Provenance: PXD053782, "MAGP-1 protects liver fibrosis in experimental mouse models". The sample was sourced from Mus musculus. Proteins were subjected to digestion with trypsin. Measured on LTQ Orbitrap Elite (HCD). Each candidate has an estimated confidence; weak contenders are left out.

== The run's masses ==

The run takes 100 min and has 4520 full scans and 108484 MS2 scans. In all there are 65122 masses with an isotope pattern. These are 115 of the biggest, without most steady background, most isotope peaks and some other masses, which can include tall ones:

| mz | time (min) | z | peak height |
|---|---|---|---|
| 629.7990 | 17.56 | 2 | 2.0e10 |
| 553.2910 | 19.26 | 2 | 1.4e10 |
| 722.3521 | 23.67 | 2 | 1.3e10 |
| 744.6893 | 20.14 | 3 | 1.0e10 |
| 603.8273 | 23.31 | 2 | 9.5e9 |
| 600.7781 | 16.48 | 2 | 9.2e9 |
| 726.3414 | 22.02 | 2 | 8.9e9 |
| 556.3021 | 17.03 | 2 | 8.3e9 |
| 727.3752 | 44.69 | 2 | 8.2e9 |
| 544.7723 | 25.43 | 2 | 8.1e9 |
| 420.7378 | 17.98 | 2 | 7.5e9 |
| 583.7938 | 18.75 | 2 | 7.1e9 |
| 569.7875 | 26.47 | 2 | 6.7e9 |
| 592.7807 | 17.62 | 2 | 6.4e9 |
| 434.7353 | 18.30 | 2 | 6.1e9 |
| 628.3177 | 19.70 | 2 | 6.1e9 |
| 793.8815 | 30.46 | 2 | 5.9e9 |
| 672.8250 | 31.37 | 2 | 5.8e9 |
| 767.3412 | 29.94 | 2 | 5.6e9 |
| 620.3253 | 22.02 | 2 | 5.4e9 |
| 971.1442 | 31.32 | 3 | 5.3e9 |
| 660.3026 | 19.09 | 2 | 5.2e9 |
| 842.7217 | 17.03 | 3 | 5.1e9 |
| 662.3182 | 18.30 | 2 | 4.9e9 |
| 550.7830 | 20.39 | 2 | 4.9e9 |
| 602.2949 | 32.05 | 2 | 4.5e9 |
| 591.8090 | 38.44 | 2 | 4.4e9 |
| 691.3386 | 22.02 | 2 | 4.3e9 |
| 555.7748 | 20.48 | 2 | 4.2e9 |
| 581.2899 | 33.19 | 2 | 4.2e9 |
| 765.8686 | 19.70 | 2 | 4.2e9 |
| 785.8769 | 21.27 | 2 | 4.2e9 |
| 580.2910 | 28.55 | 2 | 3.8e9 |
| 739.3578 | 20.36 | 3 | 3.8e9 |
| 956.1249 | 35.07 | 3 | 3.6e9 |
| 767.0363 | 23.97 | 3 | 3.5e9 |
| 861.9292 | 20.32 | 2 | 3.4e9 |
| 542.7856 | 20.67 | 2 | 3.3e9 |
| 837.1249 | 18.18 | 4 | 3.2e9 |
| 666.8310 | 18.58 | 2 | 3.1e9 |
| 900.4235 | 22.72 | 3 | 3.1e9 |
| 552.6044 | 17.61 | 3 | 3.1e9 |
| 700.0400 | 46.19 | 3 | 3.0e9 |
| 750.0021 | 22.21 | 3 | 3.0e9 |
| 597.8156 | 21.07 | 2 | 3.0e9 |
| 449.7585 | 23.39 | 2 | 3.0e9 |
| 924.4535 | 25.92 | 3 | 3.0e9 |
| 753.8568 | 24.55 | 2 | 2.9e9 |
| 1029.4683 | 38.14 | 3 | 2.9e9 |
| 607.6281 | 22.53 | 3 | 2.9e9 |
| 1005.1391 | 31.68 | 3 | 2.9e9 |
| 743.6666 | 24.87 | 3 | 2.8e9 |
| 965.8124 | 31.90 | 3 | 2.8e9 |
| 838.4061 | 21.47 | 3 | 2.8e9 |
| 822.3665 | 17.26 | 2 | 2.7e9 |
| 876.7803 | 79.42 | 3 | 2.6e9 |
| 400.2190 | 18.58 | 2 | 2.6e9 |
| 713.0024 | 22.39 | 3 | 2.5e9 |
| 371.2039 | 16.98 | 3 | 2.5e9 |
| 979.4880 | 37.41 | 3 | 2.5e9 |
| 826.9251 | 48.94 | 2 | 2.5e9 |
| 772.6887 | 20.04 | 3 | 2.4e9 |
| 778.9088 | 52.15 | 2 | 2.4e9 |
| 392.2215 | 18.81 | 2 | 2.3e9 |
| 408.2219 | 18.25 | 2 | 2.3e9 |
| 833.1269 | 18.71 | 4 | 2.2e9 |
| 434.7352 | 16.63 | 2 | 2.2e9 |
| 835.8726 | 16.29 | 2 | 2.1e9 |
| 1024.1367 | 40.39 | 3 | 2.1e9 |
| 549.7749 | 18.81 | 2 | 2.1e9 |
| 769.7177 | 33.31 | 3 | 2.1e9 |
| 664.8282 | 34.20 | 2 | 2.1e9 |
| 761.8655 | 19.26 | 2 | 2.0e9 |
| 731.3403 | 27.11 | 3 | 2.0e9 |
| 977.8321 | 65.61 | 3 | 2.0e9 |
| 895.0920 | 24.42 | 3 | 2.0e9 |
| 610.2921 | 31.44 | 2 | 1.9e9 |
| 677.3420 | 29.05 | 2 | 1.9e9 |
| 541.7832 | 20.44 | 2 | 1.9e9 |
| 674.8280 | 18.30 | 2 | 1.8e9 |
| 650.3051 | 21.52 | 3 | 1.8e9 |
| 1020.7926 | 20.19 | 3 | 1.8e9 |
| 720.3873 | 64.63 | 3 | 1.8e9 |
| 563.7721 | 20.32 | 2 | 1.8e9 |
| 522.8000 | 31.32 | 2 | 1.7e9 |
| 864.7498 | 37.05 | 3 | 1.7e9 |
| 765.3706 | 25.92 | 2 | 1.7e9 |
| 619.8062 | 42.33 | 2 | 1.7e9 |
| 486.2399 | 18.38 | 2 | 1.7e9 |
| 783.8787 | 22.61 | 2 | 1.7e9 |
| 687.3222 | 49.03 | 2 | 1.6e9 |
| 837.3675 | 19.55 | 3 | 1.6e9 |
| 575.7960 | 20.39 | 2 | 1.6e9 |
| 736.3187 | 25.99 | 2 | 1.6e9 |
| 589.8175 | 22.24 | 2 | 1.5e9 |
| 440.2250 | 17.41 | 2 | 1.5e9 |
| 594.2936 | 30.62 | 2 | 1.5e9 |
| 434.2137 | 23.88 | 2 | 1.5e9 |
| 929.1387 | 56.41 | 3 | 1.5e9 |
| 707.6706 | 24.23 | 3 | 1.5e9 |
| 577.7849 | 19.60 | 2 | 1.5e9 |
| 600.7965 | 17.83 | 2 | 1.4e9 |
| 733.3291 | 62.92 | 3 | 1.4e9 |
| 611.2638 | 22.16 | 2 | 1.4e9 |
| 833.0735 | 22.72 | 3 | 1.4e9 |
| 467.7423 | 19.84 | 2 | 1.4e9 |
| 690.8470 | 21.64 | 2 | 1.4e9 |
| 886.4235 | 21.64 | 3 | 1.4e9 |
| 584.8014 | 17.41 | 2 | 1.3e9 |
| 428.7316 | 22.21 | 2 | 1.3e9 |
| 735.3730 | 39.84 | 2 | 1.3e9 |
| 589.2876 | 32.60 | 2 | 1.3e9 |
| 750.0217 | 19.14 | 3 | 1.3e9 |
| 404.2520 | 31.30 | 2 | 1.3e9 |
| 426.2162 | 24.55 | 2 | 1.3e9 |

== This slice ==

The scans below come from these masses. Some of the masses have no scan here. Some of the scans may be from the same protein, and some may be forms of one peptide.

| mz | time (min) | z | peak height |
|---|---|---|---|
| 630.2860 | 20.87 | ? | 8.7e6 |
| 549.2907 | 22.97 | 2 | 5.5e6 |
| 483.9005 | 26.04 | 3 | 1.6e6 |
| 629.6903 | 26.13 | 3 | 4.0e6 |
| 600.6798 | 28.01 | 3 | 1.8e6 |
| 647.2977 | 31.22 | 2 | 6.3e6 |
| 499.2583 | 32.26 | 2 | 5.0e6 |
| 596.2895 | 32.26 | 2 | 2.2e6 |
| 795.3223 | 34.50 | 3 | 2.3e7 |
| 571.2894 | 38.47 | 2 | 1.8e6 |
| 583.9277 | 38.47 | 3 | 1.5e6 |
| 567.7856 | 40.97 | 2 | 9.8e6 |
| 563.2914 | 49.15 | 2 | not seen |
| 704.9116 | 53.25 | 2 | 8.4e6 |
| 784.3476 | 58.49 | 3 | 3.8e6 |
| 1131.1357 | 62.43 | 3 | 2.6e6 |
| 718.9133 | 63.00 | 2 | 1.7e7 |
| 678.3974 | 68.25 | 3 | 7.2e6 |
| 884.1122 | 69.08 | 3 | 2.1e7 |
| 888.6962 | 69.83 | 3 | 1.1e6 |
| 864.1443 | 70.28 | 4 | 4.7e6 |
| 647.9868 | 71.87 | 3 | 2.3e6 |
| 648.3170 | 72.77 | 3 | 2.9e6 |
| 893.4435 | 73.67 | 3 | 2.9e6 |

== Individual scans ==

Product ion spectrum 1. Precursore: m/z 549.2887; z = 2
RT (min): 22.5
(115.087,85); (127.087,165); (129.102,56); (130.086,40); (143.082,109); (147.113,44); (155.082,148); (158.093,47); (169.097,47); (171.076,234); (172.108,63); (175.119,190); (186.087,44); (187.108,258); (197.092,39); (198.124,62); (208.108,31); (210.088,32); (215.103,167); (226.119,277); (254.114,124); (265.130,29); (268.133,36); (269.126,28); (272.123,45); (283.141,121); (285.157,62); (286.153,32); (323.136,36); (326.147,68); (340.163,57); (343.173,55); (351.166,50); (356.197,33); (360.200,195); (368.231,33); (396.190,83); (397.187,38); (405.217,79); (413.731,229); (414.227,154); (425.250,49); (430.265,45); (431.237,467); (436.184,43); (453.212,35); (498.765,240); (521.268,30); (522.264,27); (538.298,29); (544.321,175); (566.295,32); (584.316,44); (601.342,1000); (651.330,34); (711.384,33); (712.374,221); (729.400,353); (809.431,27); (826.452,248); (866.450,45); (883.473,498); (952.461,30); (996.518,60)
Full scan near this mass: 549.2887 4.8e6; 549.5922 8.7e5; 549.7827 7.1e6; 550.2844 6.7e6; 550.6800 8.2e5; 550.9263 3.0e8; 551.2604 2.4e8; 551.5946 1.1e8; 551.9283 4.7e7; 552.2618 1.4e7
Shortlist: {"AAEPGAGVGAAAR": "90%"}
From: Synm protein (Synm, Q05CE2)
Peak annotations:
a2 115.09
int. PG-CO 127.09
b2 143.08
int. PG 155.08
y1-NH3 158.09
y1 175.12
int. GAG 186.09
int. PGA 226.12
b3-H2O 254.11
b3 272.12
int. PGAG 283.14
int. GAGV 285.16
b4-H2O 351.17
y10-NH3++ 405.22
y10++ 413.73
y6 544.32
y7-NH3 584.32
y7 601.34
y9-NH3 712.37
y9 729.40
y10-NH3 809.43
y10 826.45

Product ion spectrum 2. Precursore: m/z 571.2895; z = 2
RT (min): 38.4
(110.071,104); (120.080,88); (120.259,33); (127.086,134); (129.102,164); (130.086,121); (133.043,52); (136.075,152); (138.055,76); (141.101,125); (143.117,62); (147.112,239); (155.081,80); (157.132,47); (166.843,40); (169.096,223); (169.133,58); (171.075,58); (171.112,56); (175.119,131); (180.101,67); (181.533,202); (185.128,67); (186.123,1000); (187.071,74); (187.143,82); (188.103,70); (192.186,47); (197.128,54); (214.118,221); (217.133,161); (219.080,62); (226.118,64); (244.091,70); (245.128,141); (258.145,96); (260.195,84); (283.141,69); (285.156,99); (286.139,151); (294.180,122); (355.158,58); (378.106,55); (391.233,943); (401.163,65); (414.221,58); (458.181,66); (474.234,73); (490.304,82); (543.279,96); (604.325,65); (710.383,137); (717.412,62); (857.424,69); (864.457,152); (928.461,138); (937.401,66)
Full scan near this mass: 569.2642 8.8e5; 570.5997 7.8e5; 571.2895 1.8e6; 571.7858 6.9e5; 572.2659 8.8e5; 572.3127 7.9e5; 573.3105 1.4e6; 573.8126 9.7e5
Shortlist: {"NVAM[Oxidation]GYVPFK": "99%"}
From: Aminomethyltransferase, mitochondrial (Amt, Q8CFA2)
Peak annotations:
imm. F 120.08
y1-H2O 129.10
y1-NH3 130.09
imm. Y 136.08
int. VA-CO 143.12
y1 147.11
int. VP-CO 169.13
int. VA 171.11
a2 186.12
int. VP 197.13
b2 214.12
int. PF-CO 217.13
int. AM[Oxidation] 219.08
int. PF 245.13
b3 285.16
y2 294.18
y3 391.23
y4 490.30
y6 710.38
y7 857.42
y8-CH4SO 864.46
y8 928.46

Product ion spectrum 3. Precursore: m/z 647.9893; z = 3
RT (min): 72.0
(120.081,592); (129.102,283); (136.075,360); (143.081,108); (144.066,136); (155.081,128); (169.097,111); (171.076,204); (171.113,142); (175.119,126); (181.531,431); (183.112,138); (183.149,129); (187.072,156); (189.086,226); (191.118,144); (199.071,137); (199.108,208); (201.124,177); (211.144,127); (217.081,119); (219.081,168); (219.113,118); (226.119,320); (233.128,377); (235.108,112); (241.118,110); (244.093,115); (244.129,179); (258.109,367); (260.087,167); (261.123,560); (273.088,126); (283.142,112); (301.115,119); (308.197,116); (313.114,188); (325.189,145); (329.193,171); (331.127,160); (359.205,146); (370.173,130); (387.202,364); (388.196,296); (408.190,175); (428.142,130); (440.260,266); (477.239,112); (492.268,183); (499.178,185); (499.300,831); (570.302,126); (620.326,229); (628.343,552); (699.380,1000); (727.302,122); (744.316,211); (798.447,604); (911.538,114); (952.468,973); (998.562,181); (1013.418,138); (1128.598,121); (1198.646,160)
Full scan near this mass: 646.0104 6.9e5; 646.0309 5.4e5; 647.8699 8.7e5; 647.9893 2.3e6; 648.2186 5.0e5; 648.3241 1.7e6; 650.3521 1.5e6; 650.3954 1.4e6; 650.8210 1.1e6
Shortlist: {"DTNGENIAESLVAEGLAT[Dehydrated]R": "85%"}
From: Staphylococcal nuclease domain-containing protein 1 (Snd1, Q78PY7)
Peak annotations:
y1 175.12
a2 189.09
b2-H2O 199.07
b2 217.08
int. AEG 258.11
int. NGE 301.12
b3-H2O 313.11
int. GLAT[Dehydrated] 325.19
y3 329.19
b3 331.13
b5-H2O 499.18
y5 499.30
y6 628.34
y7 699.38
b7 744.32
y8 798.45
y9 911.54
y10 998.56
b10-H2O 1013.42
y12 1198.65

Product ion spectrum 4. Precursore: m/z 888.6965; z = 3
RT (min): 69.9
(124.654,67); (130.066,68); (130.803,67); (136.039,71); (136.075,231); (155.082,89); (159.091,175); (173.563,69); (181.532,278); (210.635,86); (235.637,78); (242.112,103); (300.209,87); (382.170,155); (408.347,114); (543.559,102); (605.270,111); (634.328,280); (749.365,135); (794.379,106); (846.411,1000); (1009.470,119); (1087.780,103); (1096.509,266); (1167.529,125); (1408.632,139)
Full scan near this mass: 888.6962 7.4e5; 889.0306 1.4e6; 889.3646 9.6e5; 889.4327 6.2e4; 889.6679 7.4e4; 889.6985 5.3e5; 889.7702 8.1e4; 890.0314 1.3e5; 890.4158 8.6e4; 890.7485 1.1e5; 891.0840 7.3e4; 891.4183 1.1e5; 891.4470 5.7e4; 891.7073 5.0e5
Shortlist: {"DGSDYEGWC[Carbamidomethyl]WPGSASYPDFTNPR": "90%"}
From: Neutral alpha-glucosidase AB (Ganab, Q8BHN3)
Peak annotations:
imm. Y 136.08
int. PG 155.08
imm. W 159.09
int. PGS 242.11
y5 634.33
y6 749.37
y7 846.41
y8 1009.47
y9 1096.51
y10 1167.53
y13 1408.63

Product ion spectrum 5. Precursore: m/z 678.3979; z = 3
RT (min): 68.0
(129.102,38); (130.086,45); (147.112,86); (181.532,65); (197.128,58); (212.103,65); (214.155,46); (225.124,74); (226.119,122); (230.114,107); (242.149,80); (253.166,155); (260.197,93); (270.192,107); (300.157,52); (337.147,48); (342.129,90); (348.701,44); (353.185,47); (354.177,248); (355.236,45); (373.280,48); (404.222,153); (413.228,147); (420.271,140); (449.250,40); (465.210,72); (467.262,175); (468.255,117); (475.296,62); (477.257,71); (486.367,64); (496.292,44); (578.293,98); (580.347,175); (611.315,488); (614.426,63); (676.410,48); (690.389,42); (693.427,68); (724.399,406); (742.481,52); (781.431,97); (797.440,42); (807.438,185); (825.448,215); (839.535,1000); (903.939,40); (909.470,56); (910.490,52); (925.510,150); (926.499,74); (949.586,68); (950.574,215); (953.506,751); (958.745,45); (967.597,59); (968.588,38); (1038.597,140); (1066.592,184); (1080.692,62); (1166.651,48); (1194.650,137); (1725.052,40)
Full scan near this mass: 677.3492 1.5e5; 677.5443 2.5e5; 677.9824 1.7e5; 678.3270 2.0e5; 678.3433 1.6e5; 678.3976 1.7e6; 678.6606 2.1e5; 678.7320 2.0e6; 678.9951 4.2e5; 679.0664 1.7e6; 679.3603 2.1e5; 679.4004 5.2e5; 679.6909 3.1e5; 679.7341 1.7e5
Shortlist: {"LRPEDITQIQPQQLLLK": "99%"}
From: Integrin beta-1 (Itgb1, P09055)
Peak annotations:
y1-H2O 129.10
y1-NH3 130.09
y1 147.11
int. TQ-H2O 212.10
int. QI-CO 214.16
int. QP 226.12
int. TQ 230.11
int. QI 242.15
b2-NH3 253.17
y2 260.20
b2 270.19
int. PED 342.13
int. QPQ 354.18
int. QLL 355.24
y3 373.28
b7-H2O++ 404.22
b7++ 413.23
y7++ 420.27
int. QIQP 467.26
b8-H2O++ 468.26
b8++ 477.26
y4 486.37
b4 496.29
int. PQQLL 580.35
b5 611.32
y5 614.43
int. PQQLLL 693.43
b6 724.40
y6 742.48
b7-H2O 807.44
b7 825.45
y7 839.54
a8 925.51
y8-NH3 950.57
b8 953.51
y8 967.60
a9 1038.60
b9 1066.59
y9 1080.69
a10 1166.65
b10 1194.65

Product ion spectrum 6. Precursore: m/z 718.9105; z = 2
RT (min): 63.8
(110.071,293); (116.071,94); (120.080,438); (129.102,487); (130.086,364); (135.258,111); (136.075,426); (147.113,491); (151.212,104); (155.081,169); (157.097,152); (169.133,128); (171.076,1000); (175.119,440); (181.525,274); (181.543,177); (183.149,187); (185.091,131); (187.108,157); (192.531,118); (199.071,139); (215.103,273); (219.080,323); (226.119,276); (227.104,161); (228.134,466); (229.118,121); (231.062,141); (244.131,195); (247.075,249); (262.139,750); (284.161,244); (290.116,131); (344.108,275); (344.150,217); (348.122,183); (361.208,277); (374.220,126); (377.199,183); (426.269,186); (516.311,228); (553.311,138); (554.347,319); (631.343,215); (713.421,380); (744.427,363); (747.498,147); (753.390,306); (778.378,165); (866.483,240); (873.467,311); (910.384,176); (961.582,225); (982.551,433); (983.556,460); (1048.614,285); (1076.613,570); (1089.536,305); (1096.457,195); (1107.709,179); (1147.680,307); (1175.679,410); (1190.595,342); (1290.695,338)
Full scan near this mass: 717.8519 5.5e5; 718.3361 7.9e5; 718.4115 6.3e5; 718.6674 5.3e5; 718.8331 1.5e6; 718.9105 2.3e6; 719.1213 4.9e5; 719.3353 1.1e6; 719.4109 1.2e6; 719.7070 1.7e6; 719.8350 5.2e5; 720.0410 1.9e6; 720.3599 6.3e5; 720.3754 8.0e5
Shortlist: {"S[Formyl]VDGPIRLPIVDK": "70%", "[Formyl]-SVDGPIRLPIVDK": "10%"}
From: Eukaryotic peptide chain release factor GTP-binding subunit ERF3A (Gspt1, Q8R050), if the peptide is right
Peak annotations for the leading candidate:
y1-H2O 129.10
y1-NH3 130.09
y1 147.11
a2 187.11
b2 215.10
y2-H2O 244.13
y2 262.14
y3 361.21
b7++ 377.20
y10++ 554.35
b7 753.39
b8 866.48
a10 1048.61
b10 1076.61
a11 1147.68
b11 1175.68
b12 1290.70

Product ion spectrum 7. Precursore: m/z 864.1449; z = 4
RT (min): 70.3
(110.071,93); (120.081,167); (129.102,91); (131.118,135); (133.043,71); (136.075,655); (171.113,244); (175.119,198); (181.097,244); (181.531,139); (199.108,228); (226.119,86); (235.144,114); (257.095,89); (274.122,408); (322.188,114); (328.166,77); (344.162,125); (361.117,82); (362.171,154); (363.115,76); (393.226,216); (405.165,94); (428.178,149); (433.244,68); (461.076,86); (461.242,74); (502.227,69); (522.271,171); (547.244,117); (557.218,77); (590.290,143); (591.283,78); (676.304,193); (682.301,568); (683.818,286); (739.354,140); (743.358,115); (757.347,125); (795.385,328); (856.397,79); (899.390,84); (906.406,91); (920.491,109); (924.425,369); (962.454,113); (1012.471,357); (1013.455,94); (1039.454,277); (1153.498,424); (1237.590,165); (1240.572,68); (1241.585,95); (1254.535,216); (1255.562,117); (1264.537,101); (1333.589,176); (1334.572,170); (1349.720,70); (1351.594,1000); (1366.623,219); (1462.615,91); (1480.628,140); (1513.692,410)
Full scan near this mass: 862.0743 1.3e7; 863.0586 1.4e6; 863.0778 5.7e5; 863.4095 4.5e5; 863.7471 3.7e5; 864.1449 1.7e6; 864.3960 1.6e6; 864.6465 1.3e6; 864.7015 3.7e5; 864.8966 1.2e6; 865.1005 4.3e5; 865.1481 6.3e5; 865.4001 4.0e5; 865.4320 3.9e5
Shortlist: {"LC[Carbamidomethyl]MAALSHQPQEFPTYVEPTNDEIC[Carbamidomethyl]EAFR": "99%"}
From: Vitamin D-binding protein (Gc, P21614)
Peak annotations:
imm. H 110.07
imm. F 120.08
imm. C(cam) 133.04
imm. Y 136.08
int. PT-CO 171.11
y1 175.12
int. PT-H2O 181.10
int. PT 199.11
int. QP 226.12
b2 274.12
y2 322.19
int. PTY-H2O 344.16
int. C[Carbamidomethyl]EA 361.12
int. PTY 362.17
int. C[Carbamidomethyl]MA 363.12
y3 393.23
b3 405.17
int. PTND 428.18
int. PTYV 461.24
int. PQEF 502.23
y4 522.27
b5 547.24
int. PTNDE 557.22
y11++ 676.30
y5 682.30
b12++ 683.82
b13++ 757.35
y6 795.39
b15++ 856.40
y7-H2O 906.41
y7 924.43
b9 1012.47
y8 1039.45
y9 1153.50
b11 1237.59
y10 1254.54
y11-H2O 1333.59
y11-NH3 1334.57
y11 1351.59
b12 1366.62
y12-H2O 1462.62
y12 1480.63
b13 1513.69

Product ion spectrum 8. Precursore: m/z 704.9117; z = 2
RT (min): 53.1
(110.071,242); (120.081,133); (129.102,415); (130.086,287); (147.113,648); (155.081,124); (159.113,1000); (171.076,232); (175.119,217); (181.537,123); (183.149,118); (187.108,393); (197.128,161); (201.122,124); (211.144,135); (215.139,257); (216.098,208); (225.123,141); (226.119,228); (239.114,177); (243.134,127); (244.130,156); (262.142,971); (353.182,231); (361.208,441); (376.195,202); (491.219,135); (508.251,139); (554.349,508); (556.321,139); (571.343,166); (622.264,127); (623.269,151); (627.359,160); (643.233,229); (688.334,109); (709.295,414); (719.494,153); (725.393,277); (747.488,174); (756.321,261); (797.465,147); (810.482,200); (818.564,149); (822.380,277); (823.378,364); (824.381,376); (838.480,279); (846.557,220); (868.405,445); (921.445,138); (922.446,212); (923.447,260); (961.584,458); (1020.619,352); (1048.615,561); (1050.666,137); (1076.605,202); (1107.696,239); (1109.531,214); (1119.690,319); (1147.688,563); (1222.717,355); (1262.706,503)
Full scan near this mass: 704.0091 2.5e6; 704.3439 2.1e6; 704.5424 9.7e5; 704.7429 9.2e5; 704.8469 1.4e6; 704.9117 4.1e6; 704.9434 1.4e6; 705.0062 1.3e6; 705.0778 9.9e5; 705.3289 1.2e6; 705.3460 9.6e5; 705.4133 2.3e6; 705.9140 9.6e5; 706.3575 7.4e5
Shortlist: {"SVDGPIRLPIVDK": "99%"}
From: Eukaryotic peptide chain release factor GTP-binding subunit ERF3A (Gspt1, Q8R050)
Peak annotations:
y1-H2O 129.10
y1-NH3 130.09
y1 147.11
int. GP 155.08
a2 159.11
int. PI-CO 183.15
b2 187.11
int. PI 211.14
y2-H2O 244.13
y2 262.14
y3 361.21
y10++ 554.35
y5 571.34
b7 725.39
a8 810.48
b8 838.48
a10 1020.62
b10 1048.62
y9 1050.67
y10 1107.70
a11 1119.69
b11 1147.69
y11 1222.72
b12 1262.71
Apparently also in the isolation window: ELQSQISDTSVVLSMDNSR (3+, m/z 703.68): y1 175.12, b2 243.13, y3 376.20, y4 491.22, y5 622.26, y6 709.30, y7 822.38, y8 921.45

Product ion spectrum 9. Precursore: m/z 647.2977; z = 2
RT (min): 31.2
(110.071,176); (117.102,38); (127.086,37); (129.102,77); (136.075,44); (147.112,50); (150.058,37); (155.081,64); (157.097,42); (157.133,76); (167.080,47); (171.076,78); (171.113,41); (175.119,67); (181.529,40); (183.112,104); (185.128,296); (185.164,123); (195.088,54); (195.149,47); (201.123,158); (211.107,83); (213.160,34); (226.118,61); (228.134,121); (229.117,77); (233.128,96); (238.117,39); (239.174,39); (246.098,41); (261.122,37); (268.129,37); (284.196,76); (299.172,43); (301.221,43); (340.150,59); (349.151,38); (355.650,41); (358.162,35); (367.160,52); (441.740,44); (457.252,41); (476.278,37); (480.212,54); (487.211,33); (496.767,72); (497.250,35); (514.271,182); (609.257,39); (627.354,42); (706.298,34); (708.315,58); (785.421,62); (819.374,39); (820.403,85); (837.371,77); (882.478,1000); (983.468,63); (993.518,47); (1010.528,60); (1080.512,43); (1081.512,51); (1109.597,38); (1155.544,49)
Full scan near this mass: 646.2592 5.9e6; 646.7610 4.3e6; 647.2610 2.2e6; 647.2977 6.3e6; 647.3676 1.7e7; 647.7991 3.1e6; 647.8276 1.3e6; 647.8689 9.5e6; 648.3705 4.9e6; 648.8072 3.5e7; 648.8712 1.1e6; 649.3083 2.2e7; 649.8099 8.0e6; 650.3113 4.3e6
Shortlist: {"EVEVEVESMDK": "90%"}
From: Staphylococcal nuclease domain-containing protein 1 (Snd1, Q78PY7)
Peak annotations:
y1-H2O 129.10
y1 147.11
a2 201.12
b2-H2O 211.11
b2 229.12
b3-H2O 340.15
b3 358.16
y4 480.21
y5 609.26
y6 708.32
y7 837.37
Apparently also in the isolation window: IAVQPGTLGPQGR (2+, m/z 647.37): y1 175.12, b2 185.13, b3 284.20, y4 457.25, y5 514.27, y6 627.35, y8 785.42, y9 882.48

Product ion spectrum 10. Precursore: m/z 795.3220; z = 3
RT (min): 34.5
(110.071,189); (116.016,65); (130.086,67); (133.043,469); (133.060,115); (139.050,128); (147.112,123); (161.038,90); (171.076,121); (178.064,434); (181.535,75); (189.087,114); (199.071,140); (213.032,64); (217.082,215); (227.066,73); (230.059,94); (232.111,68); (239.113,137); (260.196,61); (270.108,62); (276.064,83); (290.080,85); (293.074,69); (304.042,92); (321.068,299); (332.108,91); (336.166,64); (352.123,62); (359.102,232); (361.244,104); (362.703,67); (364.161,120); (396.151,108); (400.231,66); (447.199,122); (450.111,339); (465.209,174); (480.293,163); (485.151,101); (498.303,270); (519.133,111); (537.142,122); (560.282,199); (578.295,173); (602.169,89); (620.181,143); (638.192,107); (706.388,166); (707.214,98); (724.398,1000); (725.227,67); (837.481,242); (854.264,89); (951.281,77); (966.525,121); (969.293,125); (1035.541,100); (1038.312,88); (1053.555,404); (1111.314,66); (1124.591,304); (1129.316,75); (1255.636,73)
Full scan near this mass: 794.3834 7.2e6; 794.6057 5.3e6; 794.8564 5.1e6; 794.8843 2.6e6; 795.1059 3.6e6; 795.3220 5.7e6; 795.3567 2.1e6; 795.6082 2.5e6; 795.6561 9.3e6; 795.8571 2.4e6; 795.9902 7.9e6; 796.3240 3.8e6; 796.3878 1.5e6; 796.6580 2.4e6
Shortlist: {"C[Carbamidomethyl]C[Carbamidomethyl]ESTSEDC[Carbamidomethyl]MASELPEHTIK": "99%"}
From: Vitamin D-binding protein (Gc, P21614)
Peak annotations:
imm. H 110.07
y1-NH3 130.09
a1 133.04
y1 147.11
int. ST-H2O 171.08
int. ST 189.09
int. ES-H2O 199.07
int. ES 217.08
int. HT 239.11
y2 260.20
int. DC[Carbamidomethyl] 276.06
int. C[Carbamidomethyl]E 290.08
a2 293.07
b2 321.07
int. SED 332.11
y3 361.24
y6++ 362.70
int. PEH 364.16
b3 450.11
int. PEHT 465.21
y4-H2O 480.29
y4 498.30
b4-H2O 519.13
b4 537.14
int. PEHTI 578.30
b5-H2O 620.18
b5 638.19
y6-H2O 706.39
b6-H2O 707.21
y6 724.40
b6 725.23
y7 837.48
b7 854.26
b8-H2O 951.28
y8 966.53
b8 969.29
y9-H2O 1035.54
y9 1053.56
b9-H2O 1111.31
y10 1124.59
b9 1129.32
y11 1255.64

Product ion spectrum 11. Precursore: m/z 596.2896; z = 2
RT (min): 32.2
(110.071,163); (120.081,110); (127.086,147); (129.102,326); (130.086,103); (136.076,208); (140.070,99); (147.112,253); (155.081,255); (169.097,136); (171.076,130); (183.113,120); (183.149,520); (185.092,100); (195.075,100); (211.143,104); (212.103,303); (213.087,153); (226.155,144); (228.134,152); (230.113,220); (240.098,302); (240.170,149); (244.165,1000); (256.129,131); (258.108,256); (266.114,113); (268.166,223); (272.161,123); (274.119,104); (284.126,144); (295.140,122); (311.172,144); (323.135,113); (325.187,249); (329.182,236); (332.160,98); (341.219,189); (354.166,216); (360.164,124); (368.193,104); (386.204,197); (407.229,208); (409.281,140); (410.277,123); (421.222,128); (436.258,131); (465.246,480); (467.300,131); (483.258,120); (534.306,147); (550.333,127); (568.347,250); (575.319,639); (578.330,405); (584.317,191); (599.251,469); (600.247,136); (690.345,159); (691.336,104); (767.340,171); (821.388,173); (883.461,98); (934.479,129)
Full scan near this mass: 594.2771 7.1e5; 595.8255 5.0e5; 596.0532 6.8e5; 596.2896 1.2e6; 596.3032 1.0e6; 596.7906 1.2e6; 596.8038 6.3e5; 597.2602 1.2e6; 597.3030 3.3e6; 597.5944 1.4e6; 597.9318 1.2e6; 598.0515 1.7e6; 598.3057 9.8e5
Shortlist: {"QELMDPAYPK": "99%"}
From: Macrophage metalloelastase (Mmp12, P34960)
Peak annotations:
y1-H2O 129.10
y1-NH3 130.09
imm. Y 136.08
y1 147.11
y2-H2O 226.16
a2 230.11
b2-H2O 240.10
y2 244.17
b2 258.11
int. DPA 284.13
int. PAY 332.16
b3-NH3 354.17
y3 407.23
y5 575.32
b5-H2O 599.25
y6 690.35
b7-H2O 767.34
y7 821.39
y8 934.48

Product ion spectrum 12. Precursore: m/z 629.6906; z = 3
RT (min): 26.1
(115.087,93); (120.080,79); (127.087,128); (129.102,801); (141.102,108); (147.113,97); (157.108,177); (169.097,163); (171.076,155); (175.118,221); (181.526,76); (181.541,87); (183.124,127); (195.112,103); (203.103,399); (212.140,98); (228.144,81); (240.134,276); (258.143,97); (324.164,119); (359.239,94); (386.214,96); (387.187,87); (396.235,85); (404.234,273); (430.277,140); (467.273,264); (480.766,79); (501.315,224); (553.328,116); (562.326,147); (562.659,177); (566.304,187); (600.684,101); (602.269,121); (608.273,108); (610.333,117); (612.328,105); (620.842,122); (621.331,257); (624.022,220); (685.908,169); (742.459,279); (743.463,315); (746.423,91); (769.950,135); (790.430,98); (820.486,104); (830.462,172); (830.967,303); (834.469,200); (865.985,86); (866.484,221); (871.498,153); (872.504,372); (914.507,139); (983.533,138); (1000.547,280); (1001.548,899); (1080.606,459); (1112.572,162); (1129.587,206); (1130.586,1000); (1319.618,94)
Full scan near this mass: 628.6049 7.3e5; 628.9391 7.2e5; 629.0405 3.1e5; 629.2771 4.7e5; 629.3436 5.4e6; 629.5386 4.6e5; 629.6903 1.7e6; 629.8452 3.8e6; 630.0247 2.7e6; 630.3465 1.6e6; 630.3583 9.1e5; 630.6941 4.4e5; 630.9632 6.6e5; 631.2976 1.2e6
Shortlist: {"RAPAAPSRPTIIRPAEPS": "90%"}
From: Dynamin-2 (Dnm2, P39054)
Peak annotations:
y2 203.10
b2 228.14
int. APA 240.13
b4 396.24
b8++ 404.23
b5 467.27
b13-NH3++ 685.91
y14++ 746.42
b15-NH3++ 769.95
b8-NH3 790.43
y16++ 830.46
y16++ isotope 830.97
b16-NH3++ 834.47
y17++ 865.99
y10 1080.61

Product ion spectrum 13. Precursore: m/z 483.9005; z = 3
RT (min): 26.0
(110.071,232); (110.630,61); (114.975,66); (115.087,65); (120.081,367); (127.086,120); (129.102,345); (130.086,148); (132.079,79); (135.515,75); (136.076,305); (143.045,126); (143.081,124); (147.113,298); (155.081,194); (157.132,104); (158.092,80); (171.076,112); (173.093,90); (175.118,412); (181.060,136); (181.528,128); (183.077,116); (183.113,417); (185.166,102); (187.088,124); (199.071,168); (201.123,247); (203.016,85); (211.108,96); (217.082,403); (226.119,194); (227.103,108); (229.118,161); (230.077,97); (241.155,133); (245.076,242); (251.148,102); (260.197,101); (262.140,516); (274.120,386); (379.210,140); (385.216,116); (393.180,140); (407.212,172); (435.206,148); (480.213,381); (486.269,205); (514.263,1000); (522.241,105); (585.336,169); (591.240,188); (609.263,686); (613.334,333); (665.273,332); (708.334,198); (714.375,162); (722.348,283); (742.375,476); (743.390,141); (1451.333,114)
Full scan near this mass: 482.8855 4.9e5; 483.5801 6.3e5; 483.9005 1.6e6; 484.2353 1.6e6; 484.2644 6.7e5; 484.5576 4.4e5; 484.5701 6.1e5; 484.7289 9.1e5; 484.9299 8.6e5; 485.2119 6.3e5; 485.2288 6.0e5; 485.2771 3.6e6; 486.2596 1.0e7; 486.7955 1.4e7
Compared with scan 9, the neutral mass is about 156.10 Da heavier. Recurring here: that scan's y1, y4 and y5. Moved by the same mass: that scan's b2 to 385.22 (b3 here), b3 to 514.26 (b4 here).
Shortlist: {"REVEVEVESMDK": "99%"}
From: Staphylococcal nuclease domain-containing protein 1 (Snd1, Q78PY7)
Peak annotations:
y1-H2O 129.10
y1-NH3 130.09
y1 147.11
y2 262.14
b3 385.22
y3 393.18
y4 480.21
a4 486.27
b4 514.26
a5 585.34
y5-H2O 591.24
y5 609.26
b5 613.33
y6 708.33
a6 714.38
b6 742.38

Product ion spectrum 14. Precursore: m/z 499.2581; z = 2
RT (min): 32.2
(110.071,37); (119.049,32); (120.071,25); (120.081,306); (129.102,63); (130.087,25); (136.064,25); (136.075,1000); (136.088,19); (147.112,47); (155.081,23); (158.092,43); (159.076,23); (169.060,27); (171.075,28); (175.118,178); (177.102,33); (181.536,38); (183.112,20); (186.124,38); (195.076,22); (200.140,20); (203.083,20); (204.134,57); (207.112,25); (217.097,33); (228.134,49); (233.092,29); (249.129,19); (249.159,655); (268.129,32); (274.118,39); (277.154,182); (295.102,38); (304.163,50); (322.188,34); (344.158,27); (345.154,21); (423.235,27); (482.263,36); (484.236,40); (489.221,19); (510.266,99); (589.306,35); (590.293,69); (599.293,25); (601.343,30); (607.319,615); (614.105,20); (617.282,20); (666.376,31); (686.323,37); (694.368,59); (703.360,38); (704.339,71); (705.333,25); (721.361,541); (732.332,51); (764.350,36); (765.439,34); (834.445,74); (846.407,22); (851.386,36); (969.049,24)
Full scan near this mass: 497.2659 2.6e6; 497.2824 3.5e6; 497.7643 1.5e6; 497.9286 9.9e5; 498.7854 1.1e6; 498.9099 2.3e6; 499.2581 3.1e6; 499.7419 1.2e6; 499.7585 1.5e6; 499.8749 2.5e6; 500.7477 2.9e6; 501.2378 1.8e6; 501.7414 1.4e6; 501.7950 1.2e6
Shortlist: {"YLNPSTFR": "99%"}
From: Macrophage metalloelastase (Mmp12, P34960)
Peak annotations:
imm. F 120.08
imm. Y 136.08
y1-NH3 158.09
y1 175.12
int. LN-CO 200.14
int. LN 228.13
a2 249.16
b2 277.15
y5++ 304.16
y2 322.19
y3 423.24
y4 510.27
y5-H2O 589.31
y5-NH3 590.29
y5 607.32
y6-NH3 704.34
y6 721.36
y7 834.45

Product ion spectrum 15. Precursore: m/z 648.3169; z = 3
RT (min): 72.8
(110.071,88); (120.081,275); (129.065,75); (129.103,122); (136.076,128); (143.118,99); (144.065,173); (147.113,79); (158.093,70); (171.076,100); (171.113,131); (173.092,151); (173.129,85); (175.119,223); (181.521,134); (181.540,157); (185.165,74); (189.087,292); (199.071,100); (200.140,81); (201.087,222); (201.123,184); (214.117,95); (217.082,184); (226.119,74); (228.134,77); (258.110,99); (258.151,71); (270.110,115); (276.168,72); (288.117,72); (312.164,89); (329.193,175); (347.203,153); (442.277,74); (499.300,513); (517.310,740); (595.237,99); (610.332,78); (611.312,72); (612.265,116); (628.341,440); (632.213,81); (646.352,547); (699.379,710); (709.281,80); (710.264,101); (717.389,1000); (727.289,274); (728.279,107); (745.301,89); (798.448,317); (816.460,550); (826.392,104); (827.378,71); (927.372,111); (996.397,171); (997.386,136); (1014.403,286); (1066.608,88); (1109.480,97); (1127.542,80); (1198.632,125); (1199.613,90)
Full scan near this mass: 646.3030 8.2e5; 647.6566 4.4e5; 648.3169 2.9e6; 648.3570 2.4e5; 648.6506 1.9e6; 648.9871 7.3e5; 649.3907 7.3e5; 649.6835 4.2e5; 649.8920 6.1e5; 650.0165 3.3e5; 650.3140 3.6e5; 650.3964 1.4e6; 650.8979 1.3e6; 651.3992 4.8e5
Shortlist: {"DTN[Ammonia-loss]GENIAESLVAEGLATR": "35%", "DTNGEN[Ammonia-loss]IAESLVAEGLATR": "35%"}
From: Staphylococcal nuclease domain-containing protein 1 (Snd1, Q78PY7), if the peptide is right
Peak annotations for the leading candidate:
int. VA-CO 143.12
y1-NH3 158.09
int. VA 171.11
int. AT 173.09
int. SL-CO 173.13
y1 175.12
a2 189.09
b2-H2O 199.07
int. NI-CO 200.14
int. AE 201.09
int. SL 201.12
b2 217.08
int. NI 228.13
int. AEG 258.11
int. AES-H2O 270.11
y2 276.17
int. AES 288.12
y3-H2O 329.19
y3 347.20
y4-H2O 442.28
y5-H2O 499.30
y5 517.31
y6-H2O 628.34
y6 646.35
y7-H2O 699.38
b7-H2O 709.28
b7-NH3 710.26
y7 717.39
b7 727.29
y8-H2O 798.45
y8 816.46
b9 927.37
b10-H2O 996.40
b10 1014.40
b11-H2O 1109.48

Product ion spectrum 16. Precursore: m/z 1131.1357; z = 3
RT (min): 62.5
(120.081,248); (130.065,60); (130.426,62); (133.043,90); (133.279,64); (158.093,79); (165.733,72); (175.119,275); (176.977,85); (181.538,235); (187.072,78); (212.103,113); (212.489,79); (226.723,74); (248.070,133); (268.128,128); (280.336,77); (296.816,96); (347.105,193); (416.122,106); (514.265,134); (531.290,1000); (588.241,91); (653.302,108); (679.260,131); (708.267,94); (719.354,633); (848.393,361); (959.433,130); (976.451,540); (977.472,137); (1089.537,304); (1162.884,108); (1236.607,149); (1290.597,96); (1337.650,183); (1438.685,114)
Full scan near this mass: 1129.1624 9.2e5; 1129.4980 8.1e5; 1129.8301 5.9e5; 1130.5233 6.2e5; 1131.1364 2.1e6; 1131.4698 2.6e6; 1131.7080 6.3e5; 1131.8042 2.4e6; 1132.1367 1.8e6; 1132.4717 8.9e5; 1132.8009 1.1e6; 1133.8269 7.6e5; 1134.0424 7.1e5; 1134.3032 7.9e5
Shortlist: {"SC[Carbamidomethyl]GEC[Carbamidomethyl]IQAGPN[Deamidated]C[Carbamidomethyl]GWC[Carbamidomethyl]TNTTFLQEGMPTSAR": "40%", "SC[Carbamidomethyl]GEC[Carbamidomethyl]IQAGPNC[Carbamidomethyl]GWC[Carbamidomethyl]TN[Deamidated]TTFLQEGMPTSAR": "35%", "SC[Carbamidomethyl]GEC[Carbamidomethyl]IQ[Deamidated]AGPNC[Carbamidomethyl]GWC[Carbamidomethyl]TNTTFLQEGMPTSAR": "10%"}
From: Integrin beta-1 (Itgb1, P09055)
Peak annotations for the leading candidate:
imm. F 120.08
imm. C(cam) 133.04
y1-NH3 158.09
y1 175.12
int. GE 187.07
b2 248.07
b4-H2O 416.12
y5-NH3 514.27
y5 531.29
y7 719.35
y8 848.39
y9-NH3 959.43
y9 976.45
y10 1089.54
y11 1236.61
y12 1337.65
y13 1438.69

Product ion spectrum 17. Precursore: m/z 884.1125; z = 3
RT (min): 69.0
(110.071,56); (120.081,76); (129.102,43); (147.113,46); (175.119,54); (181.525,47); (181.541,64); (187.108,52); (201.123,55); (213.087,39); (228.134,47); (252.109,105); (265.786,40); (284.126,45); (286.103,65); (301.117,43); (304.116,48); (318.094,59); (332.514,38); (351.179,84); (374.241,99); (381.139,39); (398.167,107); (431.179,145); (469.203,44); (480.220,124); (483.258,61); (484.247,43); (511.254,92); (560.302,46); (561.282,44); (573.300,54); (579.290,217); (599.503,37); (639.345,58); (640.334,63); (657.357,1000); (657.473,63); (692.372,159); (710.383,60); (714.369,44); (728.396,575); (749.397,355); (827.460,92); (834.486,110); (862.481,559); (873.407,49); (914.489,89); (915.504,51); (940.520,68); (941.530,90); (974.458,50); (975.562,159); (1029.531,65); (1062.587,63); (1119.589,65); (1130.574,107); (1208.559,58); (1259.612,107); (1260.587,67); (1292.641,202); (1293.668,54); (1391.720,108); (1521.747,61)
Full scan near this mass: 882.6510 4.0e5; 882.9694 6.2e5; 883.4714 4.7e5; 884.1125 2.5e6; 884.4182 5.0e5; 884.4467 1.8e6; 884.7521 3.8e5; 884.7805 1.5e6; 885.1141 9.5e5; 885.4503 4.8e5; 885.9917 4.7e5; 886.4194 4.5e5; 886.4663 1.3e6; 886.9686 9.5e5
Shortlist: {"HNVEVLGILSDDVETDSVAPGENLK": "99%"}
From: Eukaryotic peptide chain release factor GTP-binding subunit ERF3A (Gspt1, Q8R050)
Peak annotations:
imm. H 110.07
y1-H2O 129.10
y1 147.11
int. SV 187.11
int. LS 201.12
int. NL 228.13
b2 252.11
int. PGE 284.13
int. TDS-H2O 286.10
int. GEN 301.12
int. TDS 304.12
int. SDD 318.09
b3 351.18
y3 374.24
int. PGEN 398.17
int. LSDD 431.18
b4 480.22
int. PGENL 511.25
y5 560.30
b5-H2O 561.28
b5 579.29
y6-H2O 639.35
y6-NH3 640.33
y6 657.36
b6 692.37
y7-H2O 710.38
y7 728.40
b7 749.40
y8 827.46
a8 834.49
b8 862.48
y9 914.49
b9 975.56
y10 1029.53
b10 1062.59
y11 1130.57
y12 1259.61
b12 1292.64
b13 1391.72

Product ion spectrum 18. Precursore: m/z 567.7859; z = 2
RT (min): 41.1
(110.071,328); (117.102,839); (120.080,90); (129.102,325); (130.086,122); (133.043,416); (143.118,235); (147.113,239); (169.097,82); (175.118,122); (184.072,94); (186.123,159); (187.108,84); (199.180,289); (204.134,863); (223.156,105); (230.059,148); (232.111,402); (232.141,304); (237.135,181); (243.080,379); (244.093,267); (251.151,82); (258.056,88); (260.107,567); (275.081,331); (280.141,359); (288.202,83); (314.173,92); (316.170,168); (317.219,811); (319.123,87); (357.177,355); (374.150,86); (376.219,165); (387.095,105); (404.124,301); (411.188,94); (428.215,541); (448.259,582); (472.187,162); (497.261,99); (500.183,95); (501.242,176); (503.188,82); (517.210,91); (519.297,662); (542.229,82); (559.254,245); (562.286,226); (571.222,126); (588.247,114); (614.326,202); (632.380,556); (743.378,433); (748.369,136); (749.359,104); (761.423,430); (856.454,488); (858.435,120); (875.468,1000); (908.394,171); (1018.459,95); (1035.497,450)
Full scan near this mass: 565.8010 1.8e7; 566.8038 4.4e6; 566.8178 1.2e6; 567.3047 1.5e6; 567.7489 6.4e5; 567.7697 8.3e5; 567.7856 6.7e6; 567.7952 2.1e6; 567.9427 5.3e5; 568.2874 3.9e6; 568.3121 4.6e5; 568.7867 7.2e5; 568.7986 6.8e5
Shortlist: {"VC[Carbamidomethyl]NELAMLGK": "99%"}
From: Vitamin D-binding protein (Gc, P21614)
Peak annotations:
y1-H2O 129.10
y1-NH3 130.09
imm. C(cam) 133.04
y1 147.11
y2-H2O 186.12
y2-NH3 187.11
y2 204.13
a2 232.11
int. NE 244.09
b2 260.11
int. C[Carbamidomethyl]N 275.08
int. ELA 314.17
int. LAM 316.17
y3 317.22
int. NEL 357.18
b3 374.15
int. C[Carbamidomethyl]NE 404.12
int. NELA 428.22
y4 448.26
b4 503.19
int. C[Carbamidomethyl]NEL 517.21
y5 519.30
y6 632.38
y7 761.42
y8-NH3 858.44
y8 875.47
y9 1035.50

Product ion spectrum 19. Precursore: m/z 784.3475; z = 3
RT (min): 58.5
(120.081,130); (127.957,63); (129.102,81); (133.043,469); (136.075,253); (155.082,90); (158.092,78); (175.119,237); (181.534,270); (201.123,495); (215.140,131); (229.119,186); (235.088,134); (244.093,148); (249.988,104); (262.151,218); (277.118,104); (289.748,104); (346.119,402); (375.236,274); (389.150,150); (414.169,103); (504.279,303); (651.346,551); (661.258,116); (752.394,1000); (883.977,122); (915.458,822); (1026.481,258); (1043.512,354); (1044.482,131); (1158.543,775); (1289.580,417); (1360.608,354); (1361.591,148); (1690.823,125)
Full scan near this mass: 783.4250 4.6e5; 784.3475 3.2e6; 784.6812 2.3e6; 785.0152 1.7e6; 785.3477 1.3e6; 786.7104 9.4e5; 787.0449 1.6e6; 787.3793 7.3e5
Shortlist: {"DLC[Carbamidomethyl]GQSTTQAMDQYTFELSR": "99%"}
From: Vitamin D-binding protein (Gc, P21614)
Peak annotations:
imm. F 120.08
imm. C(cam) 133.04
imm. Y 136.08
y1-NH3 158.09
y1 175.12
a2 201.12
b2 229.12
int. DQ 244.09
y2 262.15
int. FE 277.12
int. C[Carbamidomethyl]GQ 346.12
y3 375.24
b3 389.15
y4 504.28
y5 651.35
b6 661.26
y6 752.39
y7 915.46
y8-NH3 1026.48
y8 1043.51
y9 1158.54
y10 1289.58
y11 1360.61

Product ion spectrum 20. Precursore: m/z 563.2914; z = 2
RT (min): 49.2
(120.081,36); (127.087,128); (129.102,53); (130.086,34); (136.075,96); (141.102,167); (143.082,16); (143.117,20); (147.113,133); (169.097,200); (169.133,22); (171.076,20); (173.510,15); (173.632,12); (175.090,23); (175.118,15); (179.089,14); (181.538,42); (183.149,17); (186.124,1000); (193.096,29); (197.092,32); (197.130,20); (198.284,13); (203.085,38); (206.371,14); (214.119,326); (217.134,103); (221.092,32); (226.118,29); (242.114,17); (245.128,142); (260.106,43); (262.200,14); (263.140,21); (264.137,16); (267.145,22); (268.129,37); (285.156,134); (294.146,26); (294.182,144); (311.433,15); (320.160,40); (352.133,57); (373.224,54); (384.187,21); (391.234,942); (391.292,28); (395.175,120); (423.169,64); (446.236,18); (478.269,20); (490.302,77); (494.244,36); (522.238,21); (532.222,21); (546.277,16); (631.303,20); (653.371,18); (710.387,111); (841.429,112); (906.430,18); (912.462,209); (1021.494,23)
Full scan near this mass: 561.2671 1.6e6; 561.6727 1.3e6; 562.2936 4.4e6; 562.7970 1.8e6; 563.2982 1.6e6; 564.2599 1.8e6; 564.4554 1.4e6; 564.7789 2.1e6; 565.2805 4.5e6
Relative to scan 2, the neutral mass is about 16.00 Da lighter. Shared peaks include that scan's b2, b3, y1, y2, y3, y4 and y6. Moved by the same mass: scan 2's y7 to 841.43, y8 to 912.46.
Shortlist: {"NVAMGYVPFK": "99%"}
From: Aminomethyltransferase, mitochondrial (Amt, Q8CFA2)
Peak annotations:
imm. F 120.08
y1-H2O 129.10
y1-NH3 130.09
imm. Y 136.08
y1 147.11
int. VP-CO 169.13
int. AM-CO 175.09
a2 186.12
int. GY-CO 193.10
b2-NH3 197.09
int. VP 197.13
int. AM 203.09
b2 214.12
int. PF-CO 217.13
int. GY 221.09
int. PF 245.13
int. AMG 260.11
int. YV 263.14
b3-H2O 267.15
b3-NH3 268.13
b3 285.16
y2 294.18
int. GYV 320.16
int. MGY 352.13
y3-H2O 373.22
y3 391.23
int. AMGY 423.17
y4 490.30
y5 653.37
y6 710.39
y7 841.43
y8 912.46

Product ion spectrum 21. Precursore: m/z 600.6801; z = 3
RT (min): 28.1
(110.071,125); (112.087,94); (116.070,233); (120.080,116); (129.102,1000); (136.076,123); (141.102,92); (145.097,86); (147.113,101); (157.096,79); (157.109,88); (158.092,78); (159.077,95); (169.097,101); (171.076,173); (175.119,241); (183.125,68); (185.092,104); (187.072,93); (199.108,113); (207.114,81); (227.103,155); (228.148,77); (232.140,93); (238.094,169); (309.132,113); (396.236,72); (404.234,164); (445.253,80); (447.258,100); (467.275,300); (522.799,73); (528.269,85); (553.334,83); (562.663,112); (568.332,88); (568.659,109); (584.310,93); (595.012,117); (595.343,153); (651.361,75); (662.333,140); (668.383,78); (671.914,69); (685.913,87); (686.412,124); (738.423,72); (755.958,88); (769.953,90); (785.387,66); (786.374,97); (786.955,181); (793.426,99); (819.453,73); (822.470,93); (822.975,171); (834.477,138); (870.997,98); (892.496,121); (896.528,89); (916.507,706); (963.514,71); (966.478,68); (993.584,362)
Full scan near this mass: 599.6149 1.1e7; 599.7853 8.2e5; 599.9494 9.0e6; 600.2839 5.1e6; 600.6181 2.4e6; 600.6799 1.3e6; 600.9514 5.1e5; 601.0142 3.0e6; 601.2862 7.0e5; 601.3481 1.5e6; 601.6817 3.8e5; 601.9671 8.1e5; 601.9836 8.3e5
Relative to scan 12, this peptide measures about 87.03 Da lighter. Recurring here: that scan's b2, b4, b5 and b8++. Shifted by that mass, divided by the ion's charge: that scan's y2 to 116.07 (y1 here), y10 to 993.58 (y9 here), y16++ to 786.96 (y15++ here), y17++ to 822.47 (y16++ here).
Shortlist: {"RAPAAPSRPTIIRPAEP": "99%"}
From: Dynamin-2 (Dnm2, P39054)
Peak annotations:
imm. R-NH3 112.09
y1 116.07
y2-H2O 227.10
b2 228.15
b4 396.24
b8++ 404.23
b5 467.28
precursor-NH3+++ 595.01
precursor-NH3+++ isotope 595.34
b7 651.36
b13-NH3++ 685.91
b13-NH3++ isotope 686.41
y14++ 738.42
b15-NH3++ 769.95
y15++ 786.96
y16++ 822.47
y16++ isotope 822.98
b16-NH3++ 834.48
y8 896.53
y9 993.58

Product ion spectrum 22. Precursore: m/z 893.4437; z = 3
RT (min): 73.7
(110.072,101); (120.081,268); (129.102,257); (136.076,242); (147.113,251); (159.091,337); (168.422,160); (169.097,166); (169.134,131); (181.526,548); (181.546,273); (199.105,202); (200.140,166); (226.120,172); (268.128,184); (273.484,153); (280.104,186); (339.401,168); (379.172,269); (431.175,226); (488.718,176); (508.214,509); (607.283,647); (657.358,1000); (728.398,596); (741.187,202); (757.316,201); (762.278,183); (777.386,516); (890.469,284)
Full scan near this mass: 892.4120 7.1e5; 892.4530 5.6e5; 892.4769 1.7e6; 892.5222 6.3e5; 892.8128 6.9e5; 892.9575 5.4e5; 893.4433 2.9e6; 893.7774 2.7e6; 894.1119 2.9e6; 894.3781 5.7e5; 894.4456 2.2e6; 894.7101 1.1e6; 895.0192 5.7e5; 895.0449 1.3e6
Shortlist: {"[Formyl]-HNVEVLGILSDDVETDSVAPGENLK": "40%"}
From: Eukaryotic peptide chain release factor GTP-binding subunit ERF3A (Gspt1, Q8R050), if the peptide is right
Peak annotations:
imm. H 110.07
y1-H2O 129.10
y1 147.11
int. AP 169.10
int. APG 226.12
b2 280.10
b3 379.17
int. LSDD 431.18
b4 508.21
b5 607.28
y6 657.36
y7 728.40
b7 777.39
b8 890.47

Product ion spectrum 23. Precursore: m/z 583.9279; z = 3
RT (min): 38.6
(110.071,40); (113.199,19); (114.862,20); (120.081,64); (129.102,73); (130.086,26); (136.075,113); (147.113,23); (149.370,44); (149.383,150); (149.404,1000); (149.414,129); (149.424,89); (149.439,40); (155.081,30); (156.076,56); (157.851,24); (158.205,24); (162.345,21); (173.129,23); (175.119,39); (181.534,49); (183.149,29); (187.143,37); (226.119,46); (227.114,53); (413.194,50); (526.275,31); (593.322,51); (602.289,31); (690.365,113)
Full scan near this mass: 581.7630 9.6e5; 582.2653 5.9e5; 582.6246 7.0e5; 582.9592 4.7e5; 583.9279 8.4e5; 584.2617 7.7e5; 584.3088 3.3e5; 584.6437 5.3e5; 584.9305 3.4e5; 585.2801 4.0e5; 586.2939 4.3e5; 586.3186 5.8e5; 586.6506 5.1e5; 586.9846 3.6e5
Shortlist: not identified

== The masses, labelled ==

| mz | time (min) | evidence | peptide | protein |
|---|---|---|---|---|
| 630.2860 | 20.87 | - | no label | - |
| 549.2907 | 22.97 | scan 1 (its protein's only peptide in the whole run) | AAEPGAGVGAAAR | Synm (rests on one peptide) |
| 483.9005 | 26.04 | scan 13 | REVEVEVESMDK | Snd1 |
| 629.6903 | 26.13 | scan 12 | RAPAAPSRPTIIRPAEPS | Dnm2 |
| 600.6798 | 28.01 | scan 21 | RAPAAPSRPTIIRPAEP | Dnm2 |
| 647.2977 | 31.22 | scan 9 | EVEVEVESMDK | Snd1 |
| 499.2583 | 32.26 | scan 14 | YLNPSTFR | Mmp12 |
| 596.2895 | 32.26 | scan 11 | QELMDPAYPK | Mmp12 |
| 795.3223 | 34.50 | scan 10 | C[Carbamidomethyl]C[Carbamidomethyl]ESTSEDC[Carbamidomethyl]MASELPEHTIK | Gc |
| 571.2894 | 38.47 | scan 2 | NVAM[Oxidation]GYVPFK | Amt |
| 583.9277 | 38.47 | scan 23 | no label | - |
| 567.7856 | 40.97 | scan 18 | VC[Carbamidomethyl]NELAMLGK | Gc |
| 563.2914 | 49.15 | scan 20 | NVAMGYVPFK | Amt |
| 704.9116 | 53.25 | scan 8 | SVDGPIRLPIVDK | Gspt1 |
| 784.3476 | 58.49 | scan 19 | DLC[Carbamidomethyl]GQSTTQAMDQYTFELSR | Gc |
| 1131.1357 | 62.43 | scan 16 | SC[Carbamidomethyl]GEC[Carbamidomethyl]IQAGPN[Deamidated]C[Carbamidomethyl]GWC[Carbamidomethyl]TNTTFLQEGMPTSAR (uncertain) | Itgb1 |
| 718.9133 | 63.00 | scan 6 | S[Formyl]VDGPIRLPIVDK (uncertain) | Gspt1, if the peptide is right |
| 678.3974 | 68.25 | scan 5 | LRPEDITQIQPQQLLLK | Itgb1 |
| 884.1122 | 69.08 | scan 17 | HNVEVLGILSDDVETDSVAPGENLK | Gspt1 |
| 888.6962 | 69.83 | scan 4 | DGSDYEGWC[Carbamidomethyl]WPGSASYPDFTNPR | Ganab |
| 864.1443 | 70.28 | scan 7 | LC[Carbamidomethyl]MAALSHQPQEFPTYVEPTNDEIC[Carbamidomethyl]EAFR | Gc |
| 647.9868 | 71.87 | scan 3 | DTNGENIAESLVAEGLAT[Dehydrated]R | Snd1 |
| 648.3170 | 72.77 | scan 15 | DTN[Ammonia-loss]GENIAESLVAEGLATR (only a guess) | Snd1, if the peptide is right |
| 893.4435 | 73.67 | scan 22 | [Formyl]-HNVEVLGILSDDVETDSVAPGENLK (only a guess) | Gspt1, if the peptide is right |

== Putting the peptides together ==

- Scans 3, 9 and 13: 3 peptides of Staphylococcal nuclease domain-containing protein 1 (Snd1, Q78PY7). These scans cover residues 117-135 and 592-603 of its 910 residues. Scan 15 may belong here too.
- Scans 5 and 16: 2 peptides of Integrin beta-1 (Itgb1, P09055). These scans cover residues 34-63 and 106-122 of its 798 residues.
- Scans 7, 10, 18 and 19: 4 peptides of Vitamin D-binding protein (Gc, P21614). These scans cover residues 28-37, 121-149, 265-284 and 333-352 of its 476 residues.
- Scans 8 and 17: 2 peptides of Eukaryotic peptide chain release factor GTP-binding subunit ERF3A (Gspt1, Q8R050). These scans cover residues 434-446 and 476-500 of its 636 residues. Scans 6 and 22 may belong here too.
- Scans 11 and 14: 2 peptides of Macrophage metalloelastase (Mmp12, P34960). These scans cover residues 246-253 and 411-420 of its 473 residues.
- Scans 12 and 21: 2 peptides of Dynamin-2 (Dnm2, P39054). These scans cover residues 850-867 of its 870 residues.